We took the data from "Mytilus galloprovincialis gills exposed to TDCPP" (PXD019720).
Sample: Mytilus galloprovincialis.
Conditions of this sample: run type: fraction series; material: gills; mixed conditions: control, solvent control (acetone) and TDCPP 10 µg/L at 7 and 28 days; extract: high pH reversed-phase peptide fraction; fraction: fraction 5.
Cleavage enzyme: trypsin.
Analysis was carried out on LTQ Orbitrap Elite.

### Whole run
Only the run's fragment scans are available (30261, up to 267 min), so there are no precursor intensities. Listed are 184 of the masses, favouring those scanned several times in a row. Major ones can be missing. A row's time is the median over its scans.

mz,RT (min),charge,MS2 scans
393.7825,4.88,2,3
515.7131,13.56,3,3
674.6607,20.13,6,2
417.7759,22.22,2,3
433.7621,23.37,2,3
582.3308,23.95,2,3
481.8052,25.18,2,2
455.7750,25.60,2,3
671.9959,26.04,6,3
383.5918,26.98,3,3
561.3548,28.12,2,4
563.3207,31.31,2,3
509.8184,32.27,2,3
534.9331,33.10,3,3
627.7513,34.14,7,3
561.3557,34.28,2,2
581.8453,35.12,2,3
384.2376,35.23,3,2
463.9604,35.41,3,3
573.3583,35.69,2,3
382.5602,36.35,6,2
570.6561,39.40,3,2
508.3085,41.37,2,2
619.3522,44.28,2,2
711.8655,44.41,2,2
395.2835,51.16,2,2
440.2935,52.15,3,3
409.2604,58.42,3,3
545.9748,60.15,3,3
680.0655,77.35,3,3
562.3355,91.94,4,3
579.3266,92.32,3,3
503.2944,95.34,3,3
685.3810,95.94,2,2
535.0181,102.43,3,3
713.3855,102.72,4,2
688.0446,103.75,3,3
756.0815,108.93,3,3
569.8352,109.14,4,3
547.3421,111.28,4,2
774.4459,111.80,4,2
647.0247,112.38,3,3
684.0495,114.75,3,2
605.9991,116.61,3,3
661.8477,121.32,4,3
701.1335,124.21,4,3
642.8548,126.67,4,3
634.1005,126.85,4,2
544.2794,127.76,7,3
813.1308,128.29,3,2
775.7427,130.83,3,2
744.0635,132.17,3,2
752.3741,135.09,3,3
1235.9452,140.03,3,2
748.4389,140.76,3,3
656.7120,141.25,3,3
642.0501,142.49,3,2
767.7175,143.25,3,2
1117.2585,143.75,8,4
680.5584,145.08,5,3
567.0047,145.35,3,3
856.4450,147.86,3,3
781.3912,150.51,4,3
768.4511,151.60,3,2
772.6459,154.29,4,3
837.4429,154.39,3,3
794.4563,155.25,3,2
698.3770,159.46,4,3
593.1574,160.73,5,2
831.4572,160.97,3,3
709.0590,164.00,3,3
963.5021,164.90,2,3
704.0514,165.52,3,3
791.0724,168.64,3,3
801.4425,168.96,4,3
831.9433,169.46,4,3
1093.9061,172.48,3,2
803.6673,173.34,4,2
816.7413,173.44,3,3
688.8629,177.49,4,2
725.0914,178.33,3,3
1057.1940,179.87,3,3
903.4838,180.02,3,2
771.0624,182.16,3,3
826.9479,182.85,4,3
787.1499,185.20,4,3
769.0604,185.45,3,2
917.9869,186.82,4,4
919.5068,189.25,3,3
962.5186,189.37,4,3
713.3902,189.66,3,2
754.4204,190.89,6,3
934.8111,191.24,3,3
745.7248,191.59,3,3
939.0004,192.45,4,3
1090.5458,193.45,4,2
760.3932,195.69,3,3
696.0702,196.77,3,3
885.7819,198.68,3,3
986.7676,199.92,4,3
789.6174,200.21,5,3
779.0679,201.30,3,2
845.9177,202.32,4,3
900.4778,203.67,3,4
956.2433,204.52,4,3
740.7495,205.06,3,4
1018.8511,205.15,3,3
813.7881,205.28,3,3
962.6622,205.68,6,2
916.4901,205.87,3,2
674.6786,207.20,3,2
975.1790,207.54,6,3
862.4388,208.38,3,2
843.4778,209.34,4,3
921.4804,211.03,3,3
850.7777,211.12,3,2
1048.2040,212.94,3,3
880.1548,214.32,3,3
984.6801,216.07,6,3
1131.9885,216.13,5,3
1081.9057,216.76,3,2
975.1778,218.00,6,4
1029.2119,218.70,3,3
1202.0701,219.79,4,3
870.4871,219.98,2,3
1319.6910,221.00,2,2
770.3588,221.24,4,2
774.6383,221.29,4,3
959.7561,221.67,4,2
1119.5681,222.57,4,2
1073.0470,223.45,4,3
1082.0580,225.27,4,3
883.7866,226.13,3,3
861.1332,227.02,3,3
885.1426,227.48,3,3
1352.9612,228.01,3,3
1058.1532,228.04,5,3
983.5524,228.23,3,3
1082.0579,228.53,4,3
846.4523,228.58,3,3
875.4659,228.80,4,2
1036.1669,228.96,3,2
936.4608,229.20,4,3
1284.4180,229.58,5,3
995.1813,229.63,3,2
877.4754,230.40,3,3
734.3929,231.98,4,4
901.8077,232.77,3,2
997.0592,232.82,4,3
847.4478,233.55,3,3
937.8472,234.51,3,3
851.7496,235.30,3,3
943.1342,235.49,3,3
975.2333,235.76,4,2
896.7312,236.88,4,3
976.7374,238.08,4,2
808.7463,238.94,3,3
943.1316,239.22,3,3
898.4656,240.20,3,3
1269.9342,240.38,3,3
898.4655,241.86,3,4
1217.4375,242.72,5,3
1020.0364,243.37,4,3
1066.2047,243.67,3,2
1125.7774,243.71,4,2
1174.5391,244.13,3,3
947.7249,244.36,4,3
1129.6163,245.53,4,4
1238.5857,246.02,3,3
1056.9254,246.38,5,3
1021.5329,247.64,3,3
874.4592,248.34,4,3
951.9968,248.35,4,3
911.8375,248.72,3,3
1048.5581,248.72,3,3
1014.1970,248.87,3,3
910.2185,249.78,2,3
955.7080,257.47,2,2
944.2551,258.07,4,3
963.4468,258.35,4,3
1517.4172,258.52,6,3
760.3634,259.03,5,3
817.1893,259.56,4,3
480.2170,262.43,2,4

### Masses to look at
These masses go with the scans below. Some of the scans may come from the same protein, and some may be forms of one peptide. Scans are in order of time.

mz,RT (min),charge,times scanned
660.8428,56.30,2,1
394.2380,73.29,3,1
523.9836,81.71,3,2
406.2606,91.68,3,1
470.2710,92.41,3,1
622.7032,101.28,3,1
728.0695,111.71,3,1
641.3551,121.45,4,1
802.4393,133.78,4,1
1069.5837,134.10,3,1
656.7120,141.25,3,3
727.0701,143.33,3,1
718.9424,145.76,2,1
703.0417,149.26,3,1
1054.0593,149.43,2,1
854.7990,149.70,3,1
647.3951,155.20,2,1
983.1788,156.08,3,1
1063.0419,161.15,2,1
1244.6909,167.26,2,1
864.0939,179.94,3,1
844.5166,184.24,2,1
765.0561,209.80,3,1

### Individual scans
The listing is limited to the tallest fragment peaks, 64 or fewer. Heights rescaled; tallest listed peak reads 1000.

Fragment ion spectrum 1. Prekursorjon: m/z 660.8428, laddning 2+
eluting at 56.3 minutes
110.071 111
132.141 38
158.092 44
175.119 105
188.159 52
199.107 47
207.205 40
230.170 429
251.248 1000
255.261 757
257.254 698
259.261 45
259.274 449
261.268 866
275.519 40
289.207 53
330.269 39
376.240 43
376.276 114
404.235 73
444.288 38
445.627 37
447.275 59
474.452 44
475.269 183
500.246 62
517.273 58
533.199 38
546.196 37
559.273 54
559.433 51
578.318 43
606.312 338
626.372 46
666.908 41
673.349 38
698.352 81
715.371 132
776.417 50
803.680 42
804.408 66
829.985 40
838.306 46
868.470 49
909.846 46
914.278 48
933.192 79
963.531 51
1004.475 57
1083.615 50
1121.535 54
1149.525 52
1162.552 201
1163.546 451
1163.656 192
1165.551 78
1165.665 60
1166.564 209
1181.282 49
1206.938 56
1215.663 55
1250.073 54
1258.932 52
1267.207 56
Peaks accounted for:
  158.092 y1-NH3
  175.119 y1
  230.170 intact tag
  289.207 a1
  376.240 a2
  404.235 b2
  447.275 a3
  475.269 b3
  500.246 y5-NH3
  517.273 y5
  578.318 a4
  606.312 b4
  698.352 y7-NH3
  715.371 y7
  776.417 a6
  804.408 b6
  1004.475 y10
First choice: (tmt)-SSAMPTPSTGR
Reliability: 0.99
From: Uncharacterized protein (MGAL_10B041089, A0A8B6EN31)

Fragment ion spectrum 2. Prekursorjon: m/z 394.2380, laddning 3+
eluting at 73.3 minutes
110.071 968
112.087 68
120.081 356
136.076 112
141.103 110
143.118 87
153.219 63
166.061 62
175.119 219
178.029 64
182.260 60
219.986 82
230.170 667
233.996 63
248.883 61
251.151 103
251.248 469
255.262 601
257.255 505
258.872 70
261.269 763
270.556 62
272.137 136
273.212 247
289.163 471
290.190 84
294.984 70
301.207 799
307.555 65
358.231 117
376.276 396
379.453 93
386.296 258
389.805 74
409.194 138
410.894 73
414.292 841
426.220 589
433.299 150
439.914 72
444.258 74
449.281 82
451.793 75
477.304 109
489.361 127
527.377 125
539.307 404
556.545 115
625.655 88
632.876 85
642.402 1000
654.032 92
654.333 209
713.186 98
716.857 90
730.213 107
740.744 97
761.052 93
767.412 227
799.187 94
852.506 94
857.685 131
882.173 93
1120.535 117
Peaks accounted for:
  110.071 imm(H)
  112.087 imm(R-NH3)
  175.119 y1
  230.170 intact tag
  251.151 internal IH
  272.137 y2-NH3
  273.212 a1
  289.163 y2
  301.207 b1
  386.296 a2
  409.194 y3-NH3
  414.292 b2
  426.220 y3
  527.377 b3
  539.307 y4
  642.402 b4
  654.333 y5
  767.412 y6
First choice: (tmt)-AILDIHNR
Reliability: 0.99
From: Hyccin (MGAL_10B007474, A0A8B6DUT1)

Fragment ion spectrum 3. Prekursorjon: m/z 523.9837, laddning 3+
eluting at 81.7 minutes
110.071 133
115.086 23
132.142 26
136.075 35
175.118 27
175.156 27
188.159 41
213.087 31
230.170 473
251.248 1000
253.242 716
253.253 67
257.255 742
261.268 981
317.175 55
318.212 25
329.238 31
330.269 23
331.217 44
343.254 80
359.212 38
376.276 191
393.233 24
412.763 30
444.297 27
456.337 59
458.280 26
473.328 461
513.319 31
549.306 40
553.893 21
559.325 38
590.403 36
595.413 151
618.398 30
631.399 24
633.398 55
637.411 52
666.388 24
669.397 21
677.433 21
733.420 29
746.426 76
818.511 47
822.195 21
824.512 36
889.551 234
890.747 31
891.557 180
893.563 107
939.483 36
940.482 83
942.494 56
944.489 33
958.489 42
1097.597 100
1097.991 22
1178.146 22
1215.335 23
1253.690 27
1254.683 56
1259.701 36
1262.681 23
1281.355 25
Peaks accounted for:
  230.170 intact tag
  343.254 b1
  376.276 y1
  412.763 b5^2
  456.337 b2
  473.328 y2
  549.306 b8^2
  595.413 b3-NH3
  746.426 y5
  824.512 b5
  940.482 y7-H2O
  958.489 y7
  1097.597 b8
First choice: (tmt)-LLRPDGTDPK(tmt)
Reliability: 0.99
From: Dynein heavy chain, axonemal (MGAL_10B040134, A0A8B6GK18)

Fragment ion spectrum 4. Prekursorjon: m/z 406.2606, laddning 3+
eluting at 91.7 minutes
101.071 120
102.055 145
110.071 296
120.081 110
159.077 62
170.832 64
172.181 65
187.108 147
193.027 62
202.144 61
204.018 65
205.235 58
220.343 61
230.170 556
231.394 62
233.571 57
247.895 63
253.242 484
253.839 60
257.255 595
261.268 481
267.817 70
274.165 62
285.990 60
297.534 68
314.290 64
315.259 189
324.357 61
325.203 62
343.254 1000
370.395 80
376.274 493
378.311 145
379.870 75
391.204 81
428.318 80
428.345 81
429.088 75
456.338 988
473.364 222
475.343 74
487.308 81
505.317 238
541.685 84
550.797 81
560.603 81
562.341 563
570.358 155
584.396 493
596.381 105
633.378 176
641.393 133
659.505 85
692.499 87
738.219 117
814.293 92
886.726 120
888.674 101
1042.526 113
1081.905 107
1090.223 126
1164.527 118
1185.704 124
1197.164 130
Peaks accounted for:
  101.071 imm(Q)
  102.055 imm(E)
  230.170 intact tag
  315.259 a1
  343.254 b1
  376.274 y1
  428.345 a2
  456.338 b2
  487.308 y2-H2O
  505.317 y2
  562.341 y3
  584.396 b3
  633.378 y4
First choice: (tmt)-LLQAGEK(tmt)
Reliability: 0.98
From: Annexin (MGAL_10B077544, A0A8B6CAA6)

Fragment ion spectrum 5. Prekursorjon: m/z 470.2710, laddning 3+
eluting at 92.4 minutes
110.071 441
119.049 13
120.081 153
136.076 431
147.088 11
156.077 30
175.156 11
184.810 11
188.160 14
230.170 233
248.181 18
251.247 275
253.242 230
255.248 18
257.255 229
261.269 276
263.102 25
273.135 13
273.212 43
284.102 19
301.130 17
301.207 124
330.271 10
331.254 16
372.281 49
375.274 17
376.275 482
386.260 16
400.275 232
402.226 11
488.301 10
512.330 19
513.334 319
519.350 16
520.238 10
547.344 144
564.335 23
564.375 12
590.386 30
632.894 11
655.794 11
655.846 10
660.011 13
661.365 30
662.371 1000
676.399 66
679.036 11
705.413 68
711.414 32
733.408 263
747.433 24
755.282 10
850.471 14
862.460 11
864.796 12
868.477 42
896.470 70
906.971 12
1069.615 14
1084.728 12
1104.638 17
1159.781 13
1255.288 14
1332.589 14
Peaks accounted for:
  110.071 imm(H)
  120.081 imm(F)
  136.076 imm(Y)
  230.170 intact tag
  263.102 internal FD
  273.135 internal YH-CO
  273.212 a1
  301.130 internal YH
  301.207 b1
  372.281 a2
  376.275 y1
  400.275 b2
  513.334 y2
  519.350 a3
  547.344 b3
  662.371 b4
  676.399 y3
  705.413 a5
  733.408 b5
  747.433 y4
  862.460 y5
  868.477 a6
  896.470 b6
First choice: (tmt)-AVFDAYHK(tmt)
Reliability: 0.99
From: Annexin (MGAL_10B077544, A0A8B6CAA6)

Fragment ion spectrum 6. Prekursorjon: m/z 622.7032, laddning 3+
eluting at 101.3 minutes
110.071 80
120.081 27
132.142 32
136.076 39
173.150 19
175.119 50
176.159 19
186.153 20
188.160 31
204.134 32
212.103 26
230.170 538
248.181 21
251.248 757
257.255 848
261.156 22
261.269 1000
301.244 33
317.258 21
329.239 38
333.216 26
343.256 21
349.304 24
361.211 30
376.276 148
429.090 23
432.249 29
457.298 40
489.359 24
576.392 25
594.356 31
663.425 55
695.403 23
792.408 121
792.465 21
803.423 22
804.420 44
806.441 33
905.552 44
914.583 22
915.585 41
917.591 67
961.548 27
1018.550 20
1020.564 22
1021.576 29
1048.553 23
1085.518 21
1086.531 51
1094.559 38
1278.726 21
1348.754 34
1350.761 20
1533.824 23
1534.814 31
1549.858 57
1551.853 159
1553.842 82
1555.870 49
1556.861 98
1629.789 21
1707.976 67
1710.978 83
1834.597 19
Peaks accounted for:
  230.170 intact tag
  333.216 a1
  361.211 b1
  376.276 y1
  432.249 b2
  489.359 y2
  576.392 y3
  663.425 y4
  792.465 y5
  905.552 y6
  961.548 b5
First choice: (tmt)-MAGK(tmt)DIESSIK(tmt)
Reliability: 0.90
From: Annexin (MGAL_10B077544, A0A8B6CAA6)

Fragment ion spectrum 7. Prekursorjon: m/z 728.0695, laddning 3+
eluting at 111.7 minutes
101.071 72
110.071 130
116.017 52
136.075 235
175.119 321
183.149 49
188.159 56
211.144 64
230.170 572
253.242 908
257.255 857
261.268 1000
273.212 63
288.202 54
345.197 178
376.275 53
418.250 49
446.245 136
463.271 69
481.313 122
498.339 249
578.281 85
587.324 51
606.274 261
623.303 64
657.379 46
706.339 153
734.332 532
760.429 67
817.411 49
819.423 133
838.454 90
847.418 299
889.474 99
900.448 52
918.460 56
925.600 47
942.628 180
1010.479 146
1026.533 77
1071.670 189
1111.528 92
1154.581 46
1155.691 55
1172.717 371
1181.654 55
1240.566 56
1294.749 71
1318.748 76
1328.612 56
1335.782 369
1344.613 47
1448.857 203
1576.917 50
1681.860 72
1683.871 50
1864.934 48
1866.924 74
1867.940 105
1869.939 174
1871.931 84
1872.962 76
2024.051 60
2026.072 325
Peaks accounted for:
  101.071 imm(Q)
  136.075 imm(Y)
  175.119 y1
  183.149 internal PL-CO
  211.144 internal PL
  230.170 intact tag
  288.202 y2
  345.197 b1
  418.250 a2
  446.245 b2
  481.313 y4-NH3
  498.339 y4
  578.281 a3
  606.274 b3
  706.339 a4
  734.332 b4
  819.423 a5
  847.418 b5
  925.600 y6-NH3
  942.628 y6
  1010.479 b6
  1071.670 y7
  1111.528 b7
  1155.691 y8-NH3
  1172.717 y8
  1240.566 b8
  1318.748 y9-NH3
  1335.782 y9
  1448.857 y10
  1576.917 y11
First choice: (tmt)-DTC(cam)QLYTESK(tmt)PLIR
Reliability: 0.99
From: Uncharacterized protein (MGAL_10B030373, A0A8B6DR16)
Probably co-isolated: (tmt)-DLEETTLQHEAQVSSLR, charge 3, m/z 729.05; its peaks: b3 587.324, y7 760.429, b5 817.411, y8 889.474, b6 918.460, y9 1026.533, y10 1154.581

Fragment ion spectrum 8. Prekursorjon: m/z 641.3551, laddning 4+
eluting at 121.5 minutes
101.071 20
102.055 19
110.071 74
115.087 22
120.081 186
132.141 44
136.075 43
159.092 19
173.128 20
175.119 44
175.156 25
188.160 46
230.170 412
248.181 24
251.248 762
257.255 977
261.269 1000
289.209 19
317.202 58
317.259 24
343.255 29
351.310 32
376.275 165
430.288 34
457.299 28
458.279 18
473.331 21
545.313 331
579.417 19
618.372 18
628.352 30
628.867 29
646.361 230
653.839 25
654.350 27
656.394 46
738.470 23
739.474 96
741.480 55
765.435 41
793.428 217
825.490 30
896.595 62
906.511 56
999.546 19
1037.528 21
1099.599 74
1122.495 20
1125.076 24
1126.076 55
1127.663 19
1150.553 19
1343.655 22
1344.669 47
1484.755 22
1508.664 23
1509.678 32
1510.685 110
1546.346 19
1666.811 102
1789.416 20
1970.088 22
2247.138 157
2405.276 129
Peaks accounted for:
  102.055 imm(E)
  120.081 imm(F)
  136.075 imm(Y)
  230.170 intact tag
  289.209 a1
  317.202 b1
  376.275 y1
  430.288 b2
  545.313 b3
  628.352 b4-H2O
  628.867 y7^2
  646.361 b4
  653.839 b9^2
  765.435 a5
  793.428 b5
  896.595 y3
  906.511 b6
  1666.811 b13
First choice: (tmt)-SLDTFIREDTSGDYK(tmt)K(tmt)
Reliability: 0.99
From: Annexin (MGAL_10B077544, A0A8B6CAA6)

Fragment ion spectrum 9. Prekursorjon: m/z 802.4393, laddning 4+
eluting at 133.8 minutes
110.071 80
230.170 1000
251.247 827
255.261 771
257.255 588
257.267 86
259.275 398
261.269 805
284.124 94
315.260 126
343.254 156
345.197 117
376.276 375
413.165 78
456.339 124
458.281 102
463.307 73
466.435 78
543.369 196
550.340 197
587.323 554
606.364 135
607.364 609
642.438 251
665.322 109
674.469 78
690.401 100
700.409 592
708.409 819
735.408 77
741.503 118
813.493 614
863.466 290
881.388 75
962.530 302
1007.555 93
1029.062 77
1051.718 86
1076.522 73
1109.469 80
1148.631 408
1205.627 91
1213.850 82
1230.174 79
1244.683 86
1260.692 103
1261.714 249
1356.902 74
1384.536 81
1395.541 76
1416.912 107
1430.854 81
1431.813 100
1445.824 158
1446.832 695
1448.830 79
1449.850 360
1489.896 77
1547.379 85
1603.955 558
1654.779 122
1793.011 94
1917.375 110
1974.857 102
Peaks accounted for:
  230.170 intact tag
  284.124 internal PGE
  345.197 b1
  376.276 y1
  413.165 internal PGEE
  458.281 b2
  463.307 y2
  550.340 y3
  587.323 b3
  607.364 y4
  690.401 y5-H2O
  700.409 b4
  708.409 y5
  813.493 b5
First choice: (tmt)-DLEIITTNNK(tmt)PGEEATNSLTGSSK(tmt)
Reliability: 0.90
From: Uncharacterized protein (MGAL_10B030373, A0A8B6DR16)

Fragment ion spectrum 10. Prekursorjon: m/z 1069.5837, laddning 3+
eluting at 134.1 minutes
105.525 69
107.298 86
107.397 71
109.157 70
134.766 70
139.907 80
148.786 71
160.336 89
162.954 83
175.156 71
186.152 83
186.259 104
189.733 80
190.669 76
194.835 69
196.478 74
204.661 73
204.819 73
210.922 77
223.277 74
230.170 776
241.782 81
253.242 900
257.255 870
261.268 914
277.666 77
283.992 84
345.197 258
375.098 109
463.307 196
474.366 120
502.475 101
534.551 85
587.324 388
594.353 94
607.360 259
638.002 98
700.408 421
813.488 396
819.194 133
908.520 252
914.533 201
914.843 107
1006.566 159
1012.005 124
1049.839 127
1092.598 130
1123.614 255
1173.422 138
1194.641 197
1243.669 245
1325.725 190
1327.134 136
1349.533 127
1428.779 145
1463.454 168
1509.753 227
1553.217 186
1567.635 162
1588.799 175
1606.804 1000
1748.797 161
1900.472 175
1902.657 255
The same neutral mass as scan 9, at another charge and at about the same time. Shared peaks include that scan's b1, b3, b4, b5, y2 and y4.
Peaks accounted for:
  230.170 intact tag
  345.197 b1
  463.307 y2
  587.324 b3
  607.360 y4
  700.408 b4
  813.488 b5
  908.520 y7
  914.533 b6
  1123.614 y9
  1194.641 y10
  1243.669 b9
  1509.753 y13
  1588.799 y14-H2O
  1606.804 y14
First choice: (tmt)-DLEIITTNNK(tmt)PGEEATNSLTGSSK(tmt)
Reliability: 0.99
From: Uncharacterized protein (MGAL_10B030373, A0A8B6DR16)

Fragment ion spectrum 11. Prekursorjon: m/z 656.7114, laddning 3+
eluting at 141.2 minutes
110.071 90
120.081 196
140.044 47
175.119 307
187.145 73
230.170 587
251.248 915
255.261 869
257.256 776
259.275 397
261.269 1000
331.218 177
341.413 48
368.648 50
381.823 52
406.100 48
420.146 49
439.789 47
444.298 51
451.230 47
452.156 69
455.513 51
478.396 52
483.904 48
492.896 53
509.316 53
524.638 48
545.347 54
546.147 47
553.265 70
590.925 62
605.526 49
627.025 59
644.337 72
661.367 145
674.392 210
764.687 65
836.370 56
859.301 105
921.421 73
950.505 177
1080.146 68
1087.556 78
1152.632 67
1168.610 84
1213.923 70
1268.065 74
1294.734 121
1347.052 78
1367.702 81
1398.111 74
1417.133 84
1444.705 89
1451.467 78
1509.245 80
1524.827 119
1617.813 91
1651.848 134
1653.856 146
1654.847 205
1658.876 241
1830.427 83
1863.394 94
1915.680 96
Peaks accounted for:
  120.081 imm(F)
  175.119 y1
  230.170 intact tag
  331.218 b1
  444.298 b2
  451.230 y3
  545.347 b3
  644.337 y5-NH3
  661.367 y5
  674.392 b4
  950.505 b6
  1294.734 y8
  1524.827 y10
First choice: (tmt)-TITEFEK(tmt)PLFER
Reliability: 0.99
From: Dynein heavy chain, axonemal (MGAL_10B040134, A0A8B6GK18)

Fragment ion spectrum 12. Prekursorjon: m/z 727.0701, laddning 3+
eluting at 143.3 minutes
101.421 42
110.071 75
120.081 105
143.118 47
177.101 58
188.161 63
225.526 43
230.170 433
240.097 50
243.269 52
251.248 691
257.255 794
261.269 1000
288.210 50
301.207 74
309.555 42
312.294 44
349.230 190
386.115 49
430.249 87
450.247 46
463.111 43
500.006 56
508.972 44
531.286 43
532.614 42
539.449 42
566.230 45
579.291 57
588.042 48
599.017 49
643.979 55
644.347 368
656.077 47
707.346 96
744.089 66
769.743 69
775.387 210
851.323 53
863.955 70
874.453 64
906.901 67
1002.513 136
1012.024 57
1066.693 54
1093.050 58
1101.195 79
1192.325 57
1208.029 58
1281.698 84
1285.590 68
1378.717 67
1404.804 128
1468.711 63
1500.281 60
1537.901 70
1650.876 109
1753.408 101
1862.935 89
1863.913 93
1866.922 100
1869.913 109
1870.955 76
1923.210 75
Peaks accounted for:
  120.081 imm(F)
  230.170 intact tag
  301.207 b1
  430.249 b2
  450.247 y3
  579.291 y4
  644.347 b4
  707.346 y5
  775.387 b5
  874.453 b6
  1002.513 b7
  1404.804 y9
  1650.876 y11
First choice: (tmt)-AEVDMVQIK(tmt)QEFQR
Reliability: 0.99
From: Annexin (MGAL_10B077544, A0A8B6CAA6)

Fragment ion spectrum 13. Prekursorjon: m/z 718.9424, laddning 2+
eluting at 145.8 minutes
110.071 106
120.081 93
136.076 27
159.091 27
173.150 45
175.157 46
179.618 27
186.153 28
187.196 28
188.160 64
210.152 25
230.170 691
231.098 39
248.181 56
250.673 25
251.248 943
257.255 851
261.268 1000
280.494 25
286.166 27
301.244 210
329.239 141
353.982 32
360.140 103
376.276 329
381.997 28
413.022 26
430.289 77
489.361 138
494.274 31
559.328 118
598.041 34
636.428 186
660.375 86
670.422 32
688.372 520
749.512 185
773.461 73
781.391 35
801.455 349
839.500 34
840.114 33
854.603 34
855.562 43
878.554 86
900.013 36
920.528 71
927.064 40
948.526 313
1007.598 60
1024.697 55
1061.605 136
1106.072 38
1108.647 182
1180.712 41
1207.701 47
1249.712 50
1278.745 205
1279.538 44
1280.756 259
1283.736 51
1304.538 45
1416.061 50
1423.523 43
Peaks accounted for:
  120.081 imm(F)
  230.170 intact tag
  301.244 a1
  329.239 b1
  360.140 internal TEE
  376.276 y1
  430.289 b2
  489.361 y2
  559.328 b3
  636.428 y3
  660.375 a4
  688.372 b4
  749.512 y4
  773.461 a5
  801.455 b5
  878.554 y5
  920.528 a6
  948.526 b6
  1007.598 y6
  1061.605 b7
  1108.647 y7
First choice: (tmt)-VTEEIFLK(tmt)
Reliability: 0.99
From: Malic enzyme (MGAL_10B065400, A0A8B6E034)

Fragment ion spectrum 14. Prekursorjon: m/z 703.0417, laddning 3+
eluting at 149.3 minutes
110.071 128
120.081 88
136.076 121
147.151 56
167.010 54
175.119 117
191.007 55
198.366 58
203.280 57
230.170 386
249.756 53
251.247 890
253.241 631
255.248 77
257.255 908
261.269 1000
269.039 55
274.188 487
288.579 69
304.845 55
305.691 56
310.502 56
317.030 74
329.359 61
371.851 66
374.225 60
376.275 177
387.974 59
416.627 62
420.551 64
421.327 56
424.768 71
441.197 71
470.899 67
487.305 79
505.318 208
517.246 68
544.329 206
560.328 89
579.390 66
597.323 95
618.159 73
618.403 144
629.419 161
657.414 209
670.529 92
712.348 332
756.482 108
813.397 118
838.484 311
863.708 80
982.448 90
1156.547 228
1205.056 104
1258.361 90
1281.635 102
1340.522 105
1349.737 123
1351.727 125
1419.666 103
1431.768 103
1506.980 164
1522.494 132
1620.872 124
Peaks accounted for:
  120.081 imm(F)
  136.076 imm(Y)
  230.170 intact tag
  376.275 y1
  487.305 y2-H2O
  505.318 y2
  597.323 b3
  618.403 y3
  712.348 b4
  813.397 b5
  838.484 y5
  1156.547 b8
First choice: (tmt)-FGYDTTQNIGYIEK(tmt)
Reliability: 0.99
From: Uncharacterized protein (MGAL_10B030373, A0A8B6DR16)

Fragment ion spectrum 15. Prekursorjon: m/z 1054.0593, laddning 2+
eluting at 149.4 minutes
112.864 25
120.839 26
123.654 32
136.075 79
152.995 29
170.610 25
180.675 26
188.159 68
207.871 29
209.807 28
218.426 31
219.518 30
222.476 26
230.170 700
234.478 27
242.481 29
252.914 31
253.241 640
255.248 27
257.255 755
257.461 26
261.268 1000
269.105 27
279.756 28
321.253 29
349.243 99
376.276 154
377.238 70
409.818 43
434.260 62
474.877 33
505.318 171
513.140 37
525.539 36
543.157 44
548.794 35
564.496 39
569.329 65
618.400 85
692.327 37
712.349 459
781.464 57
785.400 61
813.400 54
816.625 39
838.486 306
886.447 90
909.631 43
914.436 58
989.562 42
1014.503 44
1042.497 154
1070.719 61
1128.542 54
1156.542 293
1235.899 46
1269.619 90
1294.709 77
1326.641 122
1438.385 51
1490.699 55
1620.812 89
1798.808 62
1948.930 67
The same neutral mass as scan 14, in a different charge state and at about the same time. Recurring here: that scan's b4, b5, b8, y1, y2, y3 and y5.
Peaks accounted for:
  136.075 imm(Y)
  230.170 intact tag
  349.243 a1
  376.276 y1
  377.238 b1
  434.260 b2
  505.318 y2
  569.329 a3
  618.400 y3
  712.349 b4
  781.464 y4
  785.400 a5
  813.400 b5
  838.486 y5
  886.447 a6
  914.436 b6
  1014.503 a7
  1042.497 b7
  1128.542 a8
  1156.542 b8
  1269.619 b9
  1294.709 y9
  1326.641 b10
First choice: (tmt)-FGYDTTQNIGYIEK(tmt)
Reliability: 0.99
From: Uncharacterized protein (MGAL_10B030373, A0A8B6DR16)

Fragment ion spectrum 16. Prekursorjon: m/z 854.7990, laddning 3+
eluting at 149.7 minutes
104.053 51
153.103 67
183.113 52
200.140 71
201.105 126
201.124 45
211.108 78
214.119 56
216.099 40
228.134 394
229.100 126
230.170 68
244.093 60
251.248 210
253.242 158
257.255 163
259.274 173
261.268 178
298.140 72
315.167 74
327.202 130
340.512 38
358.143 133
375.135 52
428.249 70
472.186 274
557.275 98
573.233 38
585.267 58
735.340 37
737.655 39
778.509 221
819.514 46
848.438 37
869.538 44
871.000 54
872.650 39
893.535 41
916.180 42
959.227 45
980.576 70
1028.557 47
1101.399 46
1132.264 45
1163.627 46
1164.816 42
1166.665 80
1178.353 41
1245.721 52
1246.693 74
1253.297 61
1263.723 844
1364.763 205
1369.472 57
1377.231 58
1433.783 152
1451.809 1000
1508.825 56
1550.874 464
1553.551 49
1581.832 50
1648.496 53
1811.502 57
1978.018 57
Peaks accounted for:
  104.053 imm(M)
  183.113 internal VT-H2O
  200.140 a2
  201.105 internal PM-CO
  201.124 internal VT
  211.108 b2-NH3
  214.119 internal NV
  216.099 internal EN-CO
  228.134 b2
  229.100 internal PM
  230.170 intact tag
  244.093 internal EN
  315.167 internal NVT
  327.202 b3
  358.143 internal PME
  375.135 internal MEN
  428.249 b4
  472.186 internal PMEN
  585.267 internal PMENI
  778.509 y4
  893.535 y5
  980.576 y6
  1166.665 y8
  1245.721 y9-H2O
  1246.693 y9-NH3
  1263.723 y9
  1364.763 y10
  1433.783 y11-H2O
  1451.809 y11
  1550.874 y12
First choice: INVTPMENIVSTPSVSDVK(tmt)FR
Reliability: 0.99
From: Uncharacterized protein (MGAL_10B030373, A0A8B6DR16)

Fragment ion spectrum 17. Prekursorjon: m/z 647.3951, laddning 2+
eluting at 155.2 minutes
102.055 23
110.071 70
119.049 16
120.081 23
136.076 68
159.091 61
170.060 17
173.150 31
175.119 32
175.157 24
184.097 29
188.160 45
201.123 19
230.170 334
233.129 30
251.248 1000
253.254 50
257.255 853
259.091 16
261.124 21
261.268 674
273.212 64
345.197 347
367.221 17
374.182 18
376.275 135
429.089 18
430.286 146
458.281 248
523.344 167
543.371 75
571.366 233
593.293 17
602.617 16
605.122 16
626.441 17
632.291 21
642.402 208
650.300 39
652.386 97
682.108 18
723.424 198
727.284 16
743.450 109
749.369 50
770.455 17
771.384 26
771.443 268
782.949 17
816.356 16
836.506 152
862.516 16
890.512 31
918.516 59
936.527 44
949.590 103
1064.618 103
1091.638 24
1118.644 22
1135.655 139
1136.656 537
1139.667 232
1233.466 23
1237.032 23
Peaks accounted for:
  102.055 imm(E)
  120.081 imm(F)
  230.170 intact tag
  345.197 b1
  376.275 y1
  430.286 a2
  458.281 b2
  523.344 y2
  543.371 a3
  571.366 b3
  642.402 b4
  652.386 y3
  723.424 y4
  743.450 a5
  771.443 b5
  836.506 y5
  918.516 b6
  949.590 y6
First choice: (tmt)-DLLAEFK(tmt)
Reliability: 0.99
From: Glutamate synthase (NADPH/NADH) (MGAL_10B036620, A0A8B6CAD4)

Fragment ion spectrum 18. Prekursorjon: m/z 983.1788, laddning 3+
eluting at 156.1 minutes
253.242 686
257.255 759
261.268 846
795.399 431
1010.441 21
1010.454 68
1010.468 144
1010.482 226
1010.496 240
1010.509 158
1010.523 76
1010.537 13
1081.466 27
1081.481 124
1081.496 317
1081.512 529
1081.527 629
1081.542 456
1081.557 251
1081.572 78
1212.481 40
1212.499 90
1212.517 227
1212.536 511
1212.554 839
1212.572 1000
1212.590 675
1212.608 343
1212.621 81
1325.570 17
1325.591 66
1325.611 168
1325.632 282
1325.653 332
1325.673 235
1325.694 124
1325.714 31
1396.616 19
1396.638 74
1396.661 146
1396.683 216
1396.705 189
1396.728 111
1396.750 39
Peaks accounted for:
  795.399 y6
  1010.496 y8
  1081.527 y9
  1212.572 y10
  1325.653 y11
  1396.683 y12
First choice: (tmt)-K(tmt)LGTDESTFNAIMASQSYEQLR
Reliability: 0.90
From: Annexin (MGAL_10B077544, A0A8B6CAA6)

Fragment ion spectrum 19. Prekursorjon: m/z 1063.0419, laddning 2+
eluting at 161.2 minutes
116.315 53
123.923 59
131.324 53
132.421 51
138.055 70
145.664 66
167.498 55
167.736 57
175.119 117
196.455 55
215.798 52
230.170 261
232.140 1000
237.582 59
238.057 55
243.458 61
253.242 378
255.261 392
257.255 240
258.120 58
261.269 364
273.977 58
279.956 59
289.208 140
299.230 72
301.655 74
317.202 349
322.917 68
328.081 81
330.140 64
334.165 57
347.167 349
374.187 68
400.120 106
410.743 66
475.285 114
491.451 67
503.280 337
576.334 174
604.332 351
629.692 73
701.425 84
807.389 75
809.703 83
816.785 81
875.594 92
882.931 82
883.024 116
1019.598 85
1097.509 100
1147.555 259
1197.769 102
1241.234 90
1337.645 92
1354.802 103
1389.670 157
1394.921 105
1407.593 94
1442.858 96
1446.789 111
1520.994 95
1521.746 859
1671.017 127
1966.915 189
Peaks accounted for:
  175.119 y1
  230.170 intact tag
  232.140 y2
  289.208 a1
  317.202 b1
  330.140 y3-NH3
  347.167 y3
  475.285 a2
  503.280 b2
  576.334 a3
  604.332 b3
  1147.555 b10
  1389.670 b12
  1521.746 y15
First choice: (tmt)-SWTPSTGGSGIEYIIN(deam)GR
Reliability: 0.99
From: Uncharacterized protein (MGAL_10B030373, A0A8B6DR16)

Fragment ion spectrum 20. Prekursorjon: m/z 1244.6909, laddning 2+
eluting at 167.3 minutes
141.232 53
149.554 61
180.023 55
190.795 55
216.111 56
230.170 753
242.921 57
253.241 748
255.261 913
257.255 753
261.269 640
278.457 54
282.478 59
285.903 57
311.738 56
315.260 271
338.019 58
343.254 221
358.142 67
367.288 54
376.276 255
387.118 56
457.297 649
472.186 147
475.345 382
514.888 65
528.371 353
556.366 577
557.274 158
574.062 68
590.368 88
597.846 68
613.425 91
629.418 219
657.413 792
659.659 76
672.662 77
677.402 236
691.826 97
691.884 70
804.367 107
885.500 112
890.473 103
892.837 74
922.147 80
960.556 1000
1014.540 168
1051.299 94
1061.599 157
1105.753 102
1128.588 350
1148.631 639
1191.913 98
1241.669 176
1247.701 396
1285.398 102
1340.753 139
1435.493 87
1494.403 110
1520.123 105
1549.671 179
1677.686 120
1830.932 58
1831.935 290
Peaks accounted for:
  230.170 intact tag
  315.260 a1
  343.254 b1
  358.142 internal PME
  376.276 y1
  457.297 b2
  472.186 internal PMEN
  475.345 y2
  528.371 a3
  556.366 b3
  590.368 y3
  629.418 a4
  657.413 b4
  677.402 y4
  885.500 b6
  960.556 y7
  1014.540 b7
  1061.599 y8
  1128.588 b8
  1148.631 y9
  1241.669 b9
  1247.701 y10
  1340.753 b10
  1831.935 y15
First choice: (tmt)-INVTPMENIVSTPSVSDVK(tmt)
Reliability: 0.99
From: Uncharacterized protein (MGAL_10B030373, A0A8B6DR16)

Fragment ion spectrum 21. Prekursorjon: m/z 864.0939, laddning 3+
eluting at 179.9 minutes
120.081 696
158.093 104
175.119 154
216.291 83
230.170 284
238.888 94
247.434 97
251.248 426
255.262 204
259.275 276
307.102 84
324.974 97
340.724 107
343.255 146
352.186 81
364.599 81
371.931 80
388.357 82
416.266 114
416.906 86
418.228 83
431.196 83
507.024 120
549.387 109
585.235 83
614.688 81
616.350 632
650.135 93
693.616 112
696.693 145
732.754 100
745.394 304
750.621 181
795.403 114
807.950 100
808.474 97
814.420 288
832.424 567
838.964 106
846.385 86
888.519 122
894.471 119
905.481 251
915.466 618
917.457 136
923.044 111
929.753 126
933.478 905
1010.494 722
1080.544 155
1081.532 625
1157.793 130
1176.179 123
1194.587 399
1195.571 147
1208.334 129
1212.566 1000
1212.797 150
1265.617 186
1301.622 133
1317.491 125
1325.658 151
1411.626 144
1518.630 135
Against scan 18, this peptide measures about 357.25 Da lighter. The peaks in common include that scan's y6, y8, y9, y10 and y11.
Peaks accounted for:
  120.081 imm(F)
  158.093 y1-NH3
  175.119 y1
  230.170 intact tag
  343.255 b1
  416.266 y3
  616.350 b4
  745.394 b5
  795.403 y6
  814.420 b6-H2O
  832.424 b6
  905.481 a7
  915.466 b7-H2O
  933.478 b7
  1010.494 y8
  1080.544 b8
  1081.532 y9
  1194.587 b9
  1212.566 y10
  1265.617 b10
  1325.658 y11
First choice: (tmt)-LGTDESTFNAIMASQSYEQLR
Reliability: 0.99
From: Annexin (MGAL_10B077544, A0A8B6CAA6)

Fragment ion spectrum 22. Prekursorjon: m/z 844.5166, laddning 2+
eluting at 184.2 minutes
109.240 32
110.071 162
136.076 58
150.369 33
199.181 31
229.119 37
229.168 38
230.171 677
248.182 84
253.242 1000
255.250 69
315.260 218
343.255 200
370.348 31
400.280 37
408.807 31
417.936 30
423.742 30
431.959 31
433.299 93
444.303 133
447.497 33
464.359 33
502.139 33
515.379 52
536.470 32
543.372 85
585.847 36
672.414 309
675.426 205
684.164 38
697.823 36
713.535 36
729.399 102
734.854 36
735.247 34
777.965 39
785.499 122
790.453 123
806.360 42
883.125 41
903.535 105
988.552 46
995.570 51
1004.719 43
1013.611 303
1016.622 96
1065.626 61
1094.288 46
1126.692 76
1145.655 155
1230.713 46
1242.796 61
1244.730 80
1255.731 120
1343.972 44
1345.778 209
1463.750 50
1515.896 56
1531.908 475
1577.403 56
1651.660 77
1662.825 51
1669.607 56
Peaks accounted for:
  230.171 intact tag
  315.260 a1
  343.255 b1
  433.299 y2
  444.303 b2
  515.379 a3
  543.372 b3
  672.414 b4
  675.426 y4
  785.499 b5
  790.453 y5
  903.535 y6
  1013.611 b7
  1016.622 y7
  1126.692 b8
  1145.655 y8
  1244.730 y9
  1255.731 b9
  1345.778 y10
First choice: (tmt)-ITVELLDLEGK(tmt)
Reliability: 0.75

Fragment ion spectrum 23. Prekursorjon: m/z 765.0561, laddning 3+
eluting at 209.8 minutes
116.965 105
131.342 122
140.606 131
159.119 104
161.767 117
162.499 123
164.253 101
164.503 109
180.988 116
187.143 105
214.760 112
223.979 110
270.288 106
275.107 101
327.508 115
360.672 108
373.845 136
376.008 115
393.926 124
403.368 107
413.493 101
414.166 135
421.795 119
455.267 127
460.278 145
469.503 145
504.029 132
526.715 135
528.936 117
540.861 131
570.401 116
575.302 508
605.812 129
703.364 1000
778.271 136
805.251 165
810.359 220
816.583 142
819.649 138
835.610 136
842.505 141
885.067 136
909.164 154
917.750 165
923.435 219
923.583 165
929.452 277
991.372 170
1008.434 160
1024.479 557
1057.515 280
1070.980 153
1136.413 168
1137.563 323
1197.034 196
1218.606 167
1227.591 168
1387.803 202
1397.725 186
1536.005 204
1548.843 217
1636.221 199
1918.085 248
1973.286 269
Peaks accounted for:
  460.278 b2
  575.302 b3
  703.364 b4
  810.359 y6
  923.435 y7
  929.452 b6
  1024.479 y8
  1057.515 b7
  1137.563 y9
  1218.606 y10-H2O
First choice: (tmt)-VMDQPEQVITIMENFNR
Reliability: 0.99
From: Malic enzyme (MGAL_10B065400, A0A8B6E034)

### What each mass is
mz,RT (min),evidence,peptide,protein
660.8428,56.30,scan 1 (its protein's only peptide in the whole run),(tmt)-SSAMPTPSTGR,Uncharacterized protein (A0A8B6EN31) (rests on one peptide)
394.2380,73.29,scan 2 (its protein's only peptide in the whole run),(tmt)-AILDIHNR,Hyccin (A0A8B6DUT1) (rests on one peptide)
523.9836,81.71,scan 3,(tmt)-LLRPDGTDPK(tmt),"Dynein heavy chain, axonemal (A0A8B6GK18)"
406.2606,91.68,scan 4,(tmt)-LLQAGEK(tmt),Annexin (A0A8B6CAA6)
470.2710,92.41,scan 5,(tmt)-AVFDAYHK(tmt),Annexin (A0A8B6CAA6)
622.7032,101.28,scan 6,(tmt)-MAGK(tmt)DIESSIK(tmt),Annexin (A0A8B6CAA6)
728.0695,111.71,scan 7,(tmt)-DTC(cam)QLYTESK(tmt)PLIR,Uncharacterized protein (A0A8B6DR16)
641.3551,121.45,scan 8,(tmt)-SLDTFIREDTSGDYK(tmt)K(tmt),Annexin (A0A8B6CAA6)
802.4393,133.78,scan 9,(tmt)-DLEIITTNNK(tmt)PGEEATNSLTGSSK(tmt),Uncharacterized protein (A0A8B6DR16)
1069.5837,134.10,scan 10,(tmt)-DLEIITTNNK(tmt)PGEEATNSLTGSSK(tmt),Uncharacterized protein (A0A8B6DR16)
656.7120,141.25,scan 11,(tmt)-TITEFEK(tmt)PLFER,"Dynein heavy chain, axonemal (A0A8B6GK18)"
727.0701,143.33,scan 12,(tmt)-AEVDMVQIK(tmt)QEFQR,Annexin (A0A8B6CAA6)
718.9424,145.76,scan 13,(tmt)-VTEEIFLK(tmt),Malic enzyme (A0A8B6E034)
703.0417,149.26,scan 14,(tmt)-FGYDTTQNIGYIEK(tmt),Uncharacterized protein (A0A8B6DR16)
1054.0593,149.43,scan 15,(tmt)-FGYDTTQNIGYIEK(tmt),Uncharacterized protein (A0A8B6DR16)
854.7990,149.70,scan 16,INVTPMENIVSTPSVSDVK(tmt)FR,Uncharacterized protein (A0A8B6DR16)
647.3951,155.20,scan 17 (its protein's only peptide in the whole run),(tmt)-DLLAEFK(tmt),Glutamate synthase (NADPH/NADH) (A0A8B6CAD4) (rests on one peptide)
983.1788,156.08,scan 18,(tmt)-K(tmt)LGTDESTFNAIMASQSYEQLR,Annexin (A0A8B6CAA6)
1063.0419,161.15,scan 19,(tmt)-SWTPSTGGSGIEYIIN(deam)GR,Uncharacterized protein (A0A8B6DR16)
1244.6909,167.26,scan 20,(tmt)-INVTPMENIVSTPSVSDVK(tmt),Uncharacterized protein (A0A8B6DR16)
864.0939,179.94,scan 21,(tmt)-LGTDESTFNAIMASQSYEQLR,Annexin (A0A8B6CAA6)
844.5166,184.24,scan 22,(tmt)-ITVELLDLEGK(tmt) (uncertain),-
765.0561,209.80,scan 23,(tmt)-VMDQPEQVITIMENFNR,Malic enzyme (A0A8B6E034)

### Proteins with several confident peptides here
- Scans 3 and 11: 2 peptides of Dynein heavy chain, axonemal (MGAL_10B040134, A0A8B6GK18). These scans cover residues 236-247 and 4418-4427 of its 5247 residues.
- Scans 4, 5, 6, 8, 12, 18 and 21: 7 peptides of Annexin (MGAL_10B077544, A0A8B6CAA6). These scans cover residues 346-393, 444-457 and 462-477 of its 488 residues.
- Scans 7, 9, 10, 14, 15, 16, 19 and 20: 6 peptides of Uncharacterized protein (MGAL_10B030373, A0A8B6DR16). These scans cover residues 162-182, 1076-1117, 1303-1316 and 1943-1956 of its 2058 residues.
- Scans 13 and 23: 2 peptides of Malic enzyme (MGAL_10B065400, A0A8B6E034). These scans cover residues 52-68 and 478-485 of its 572 residues.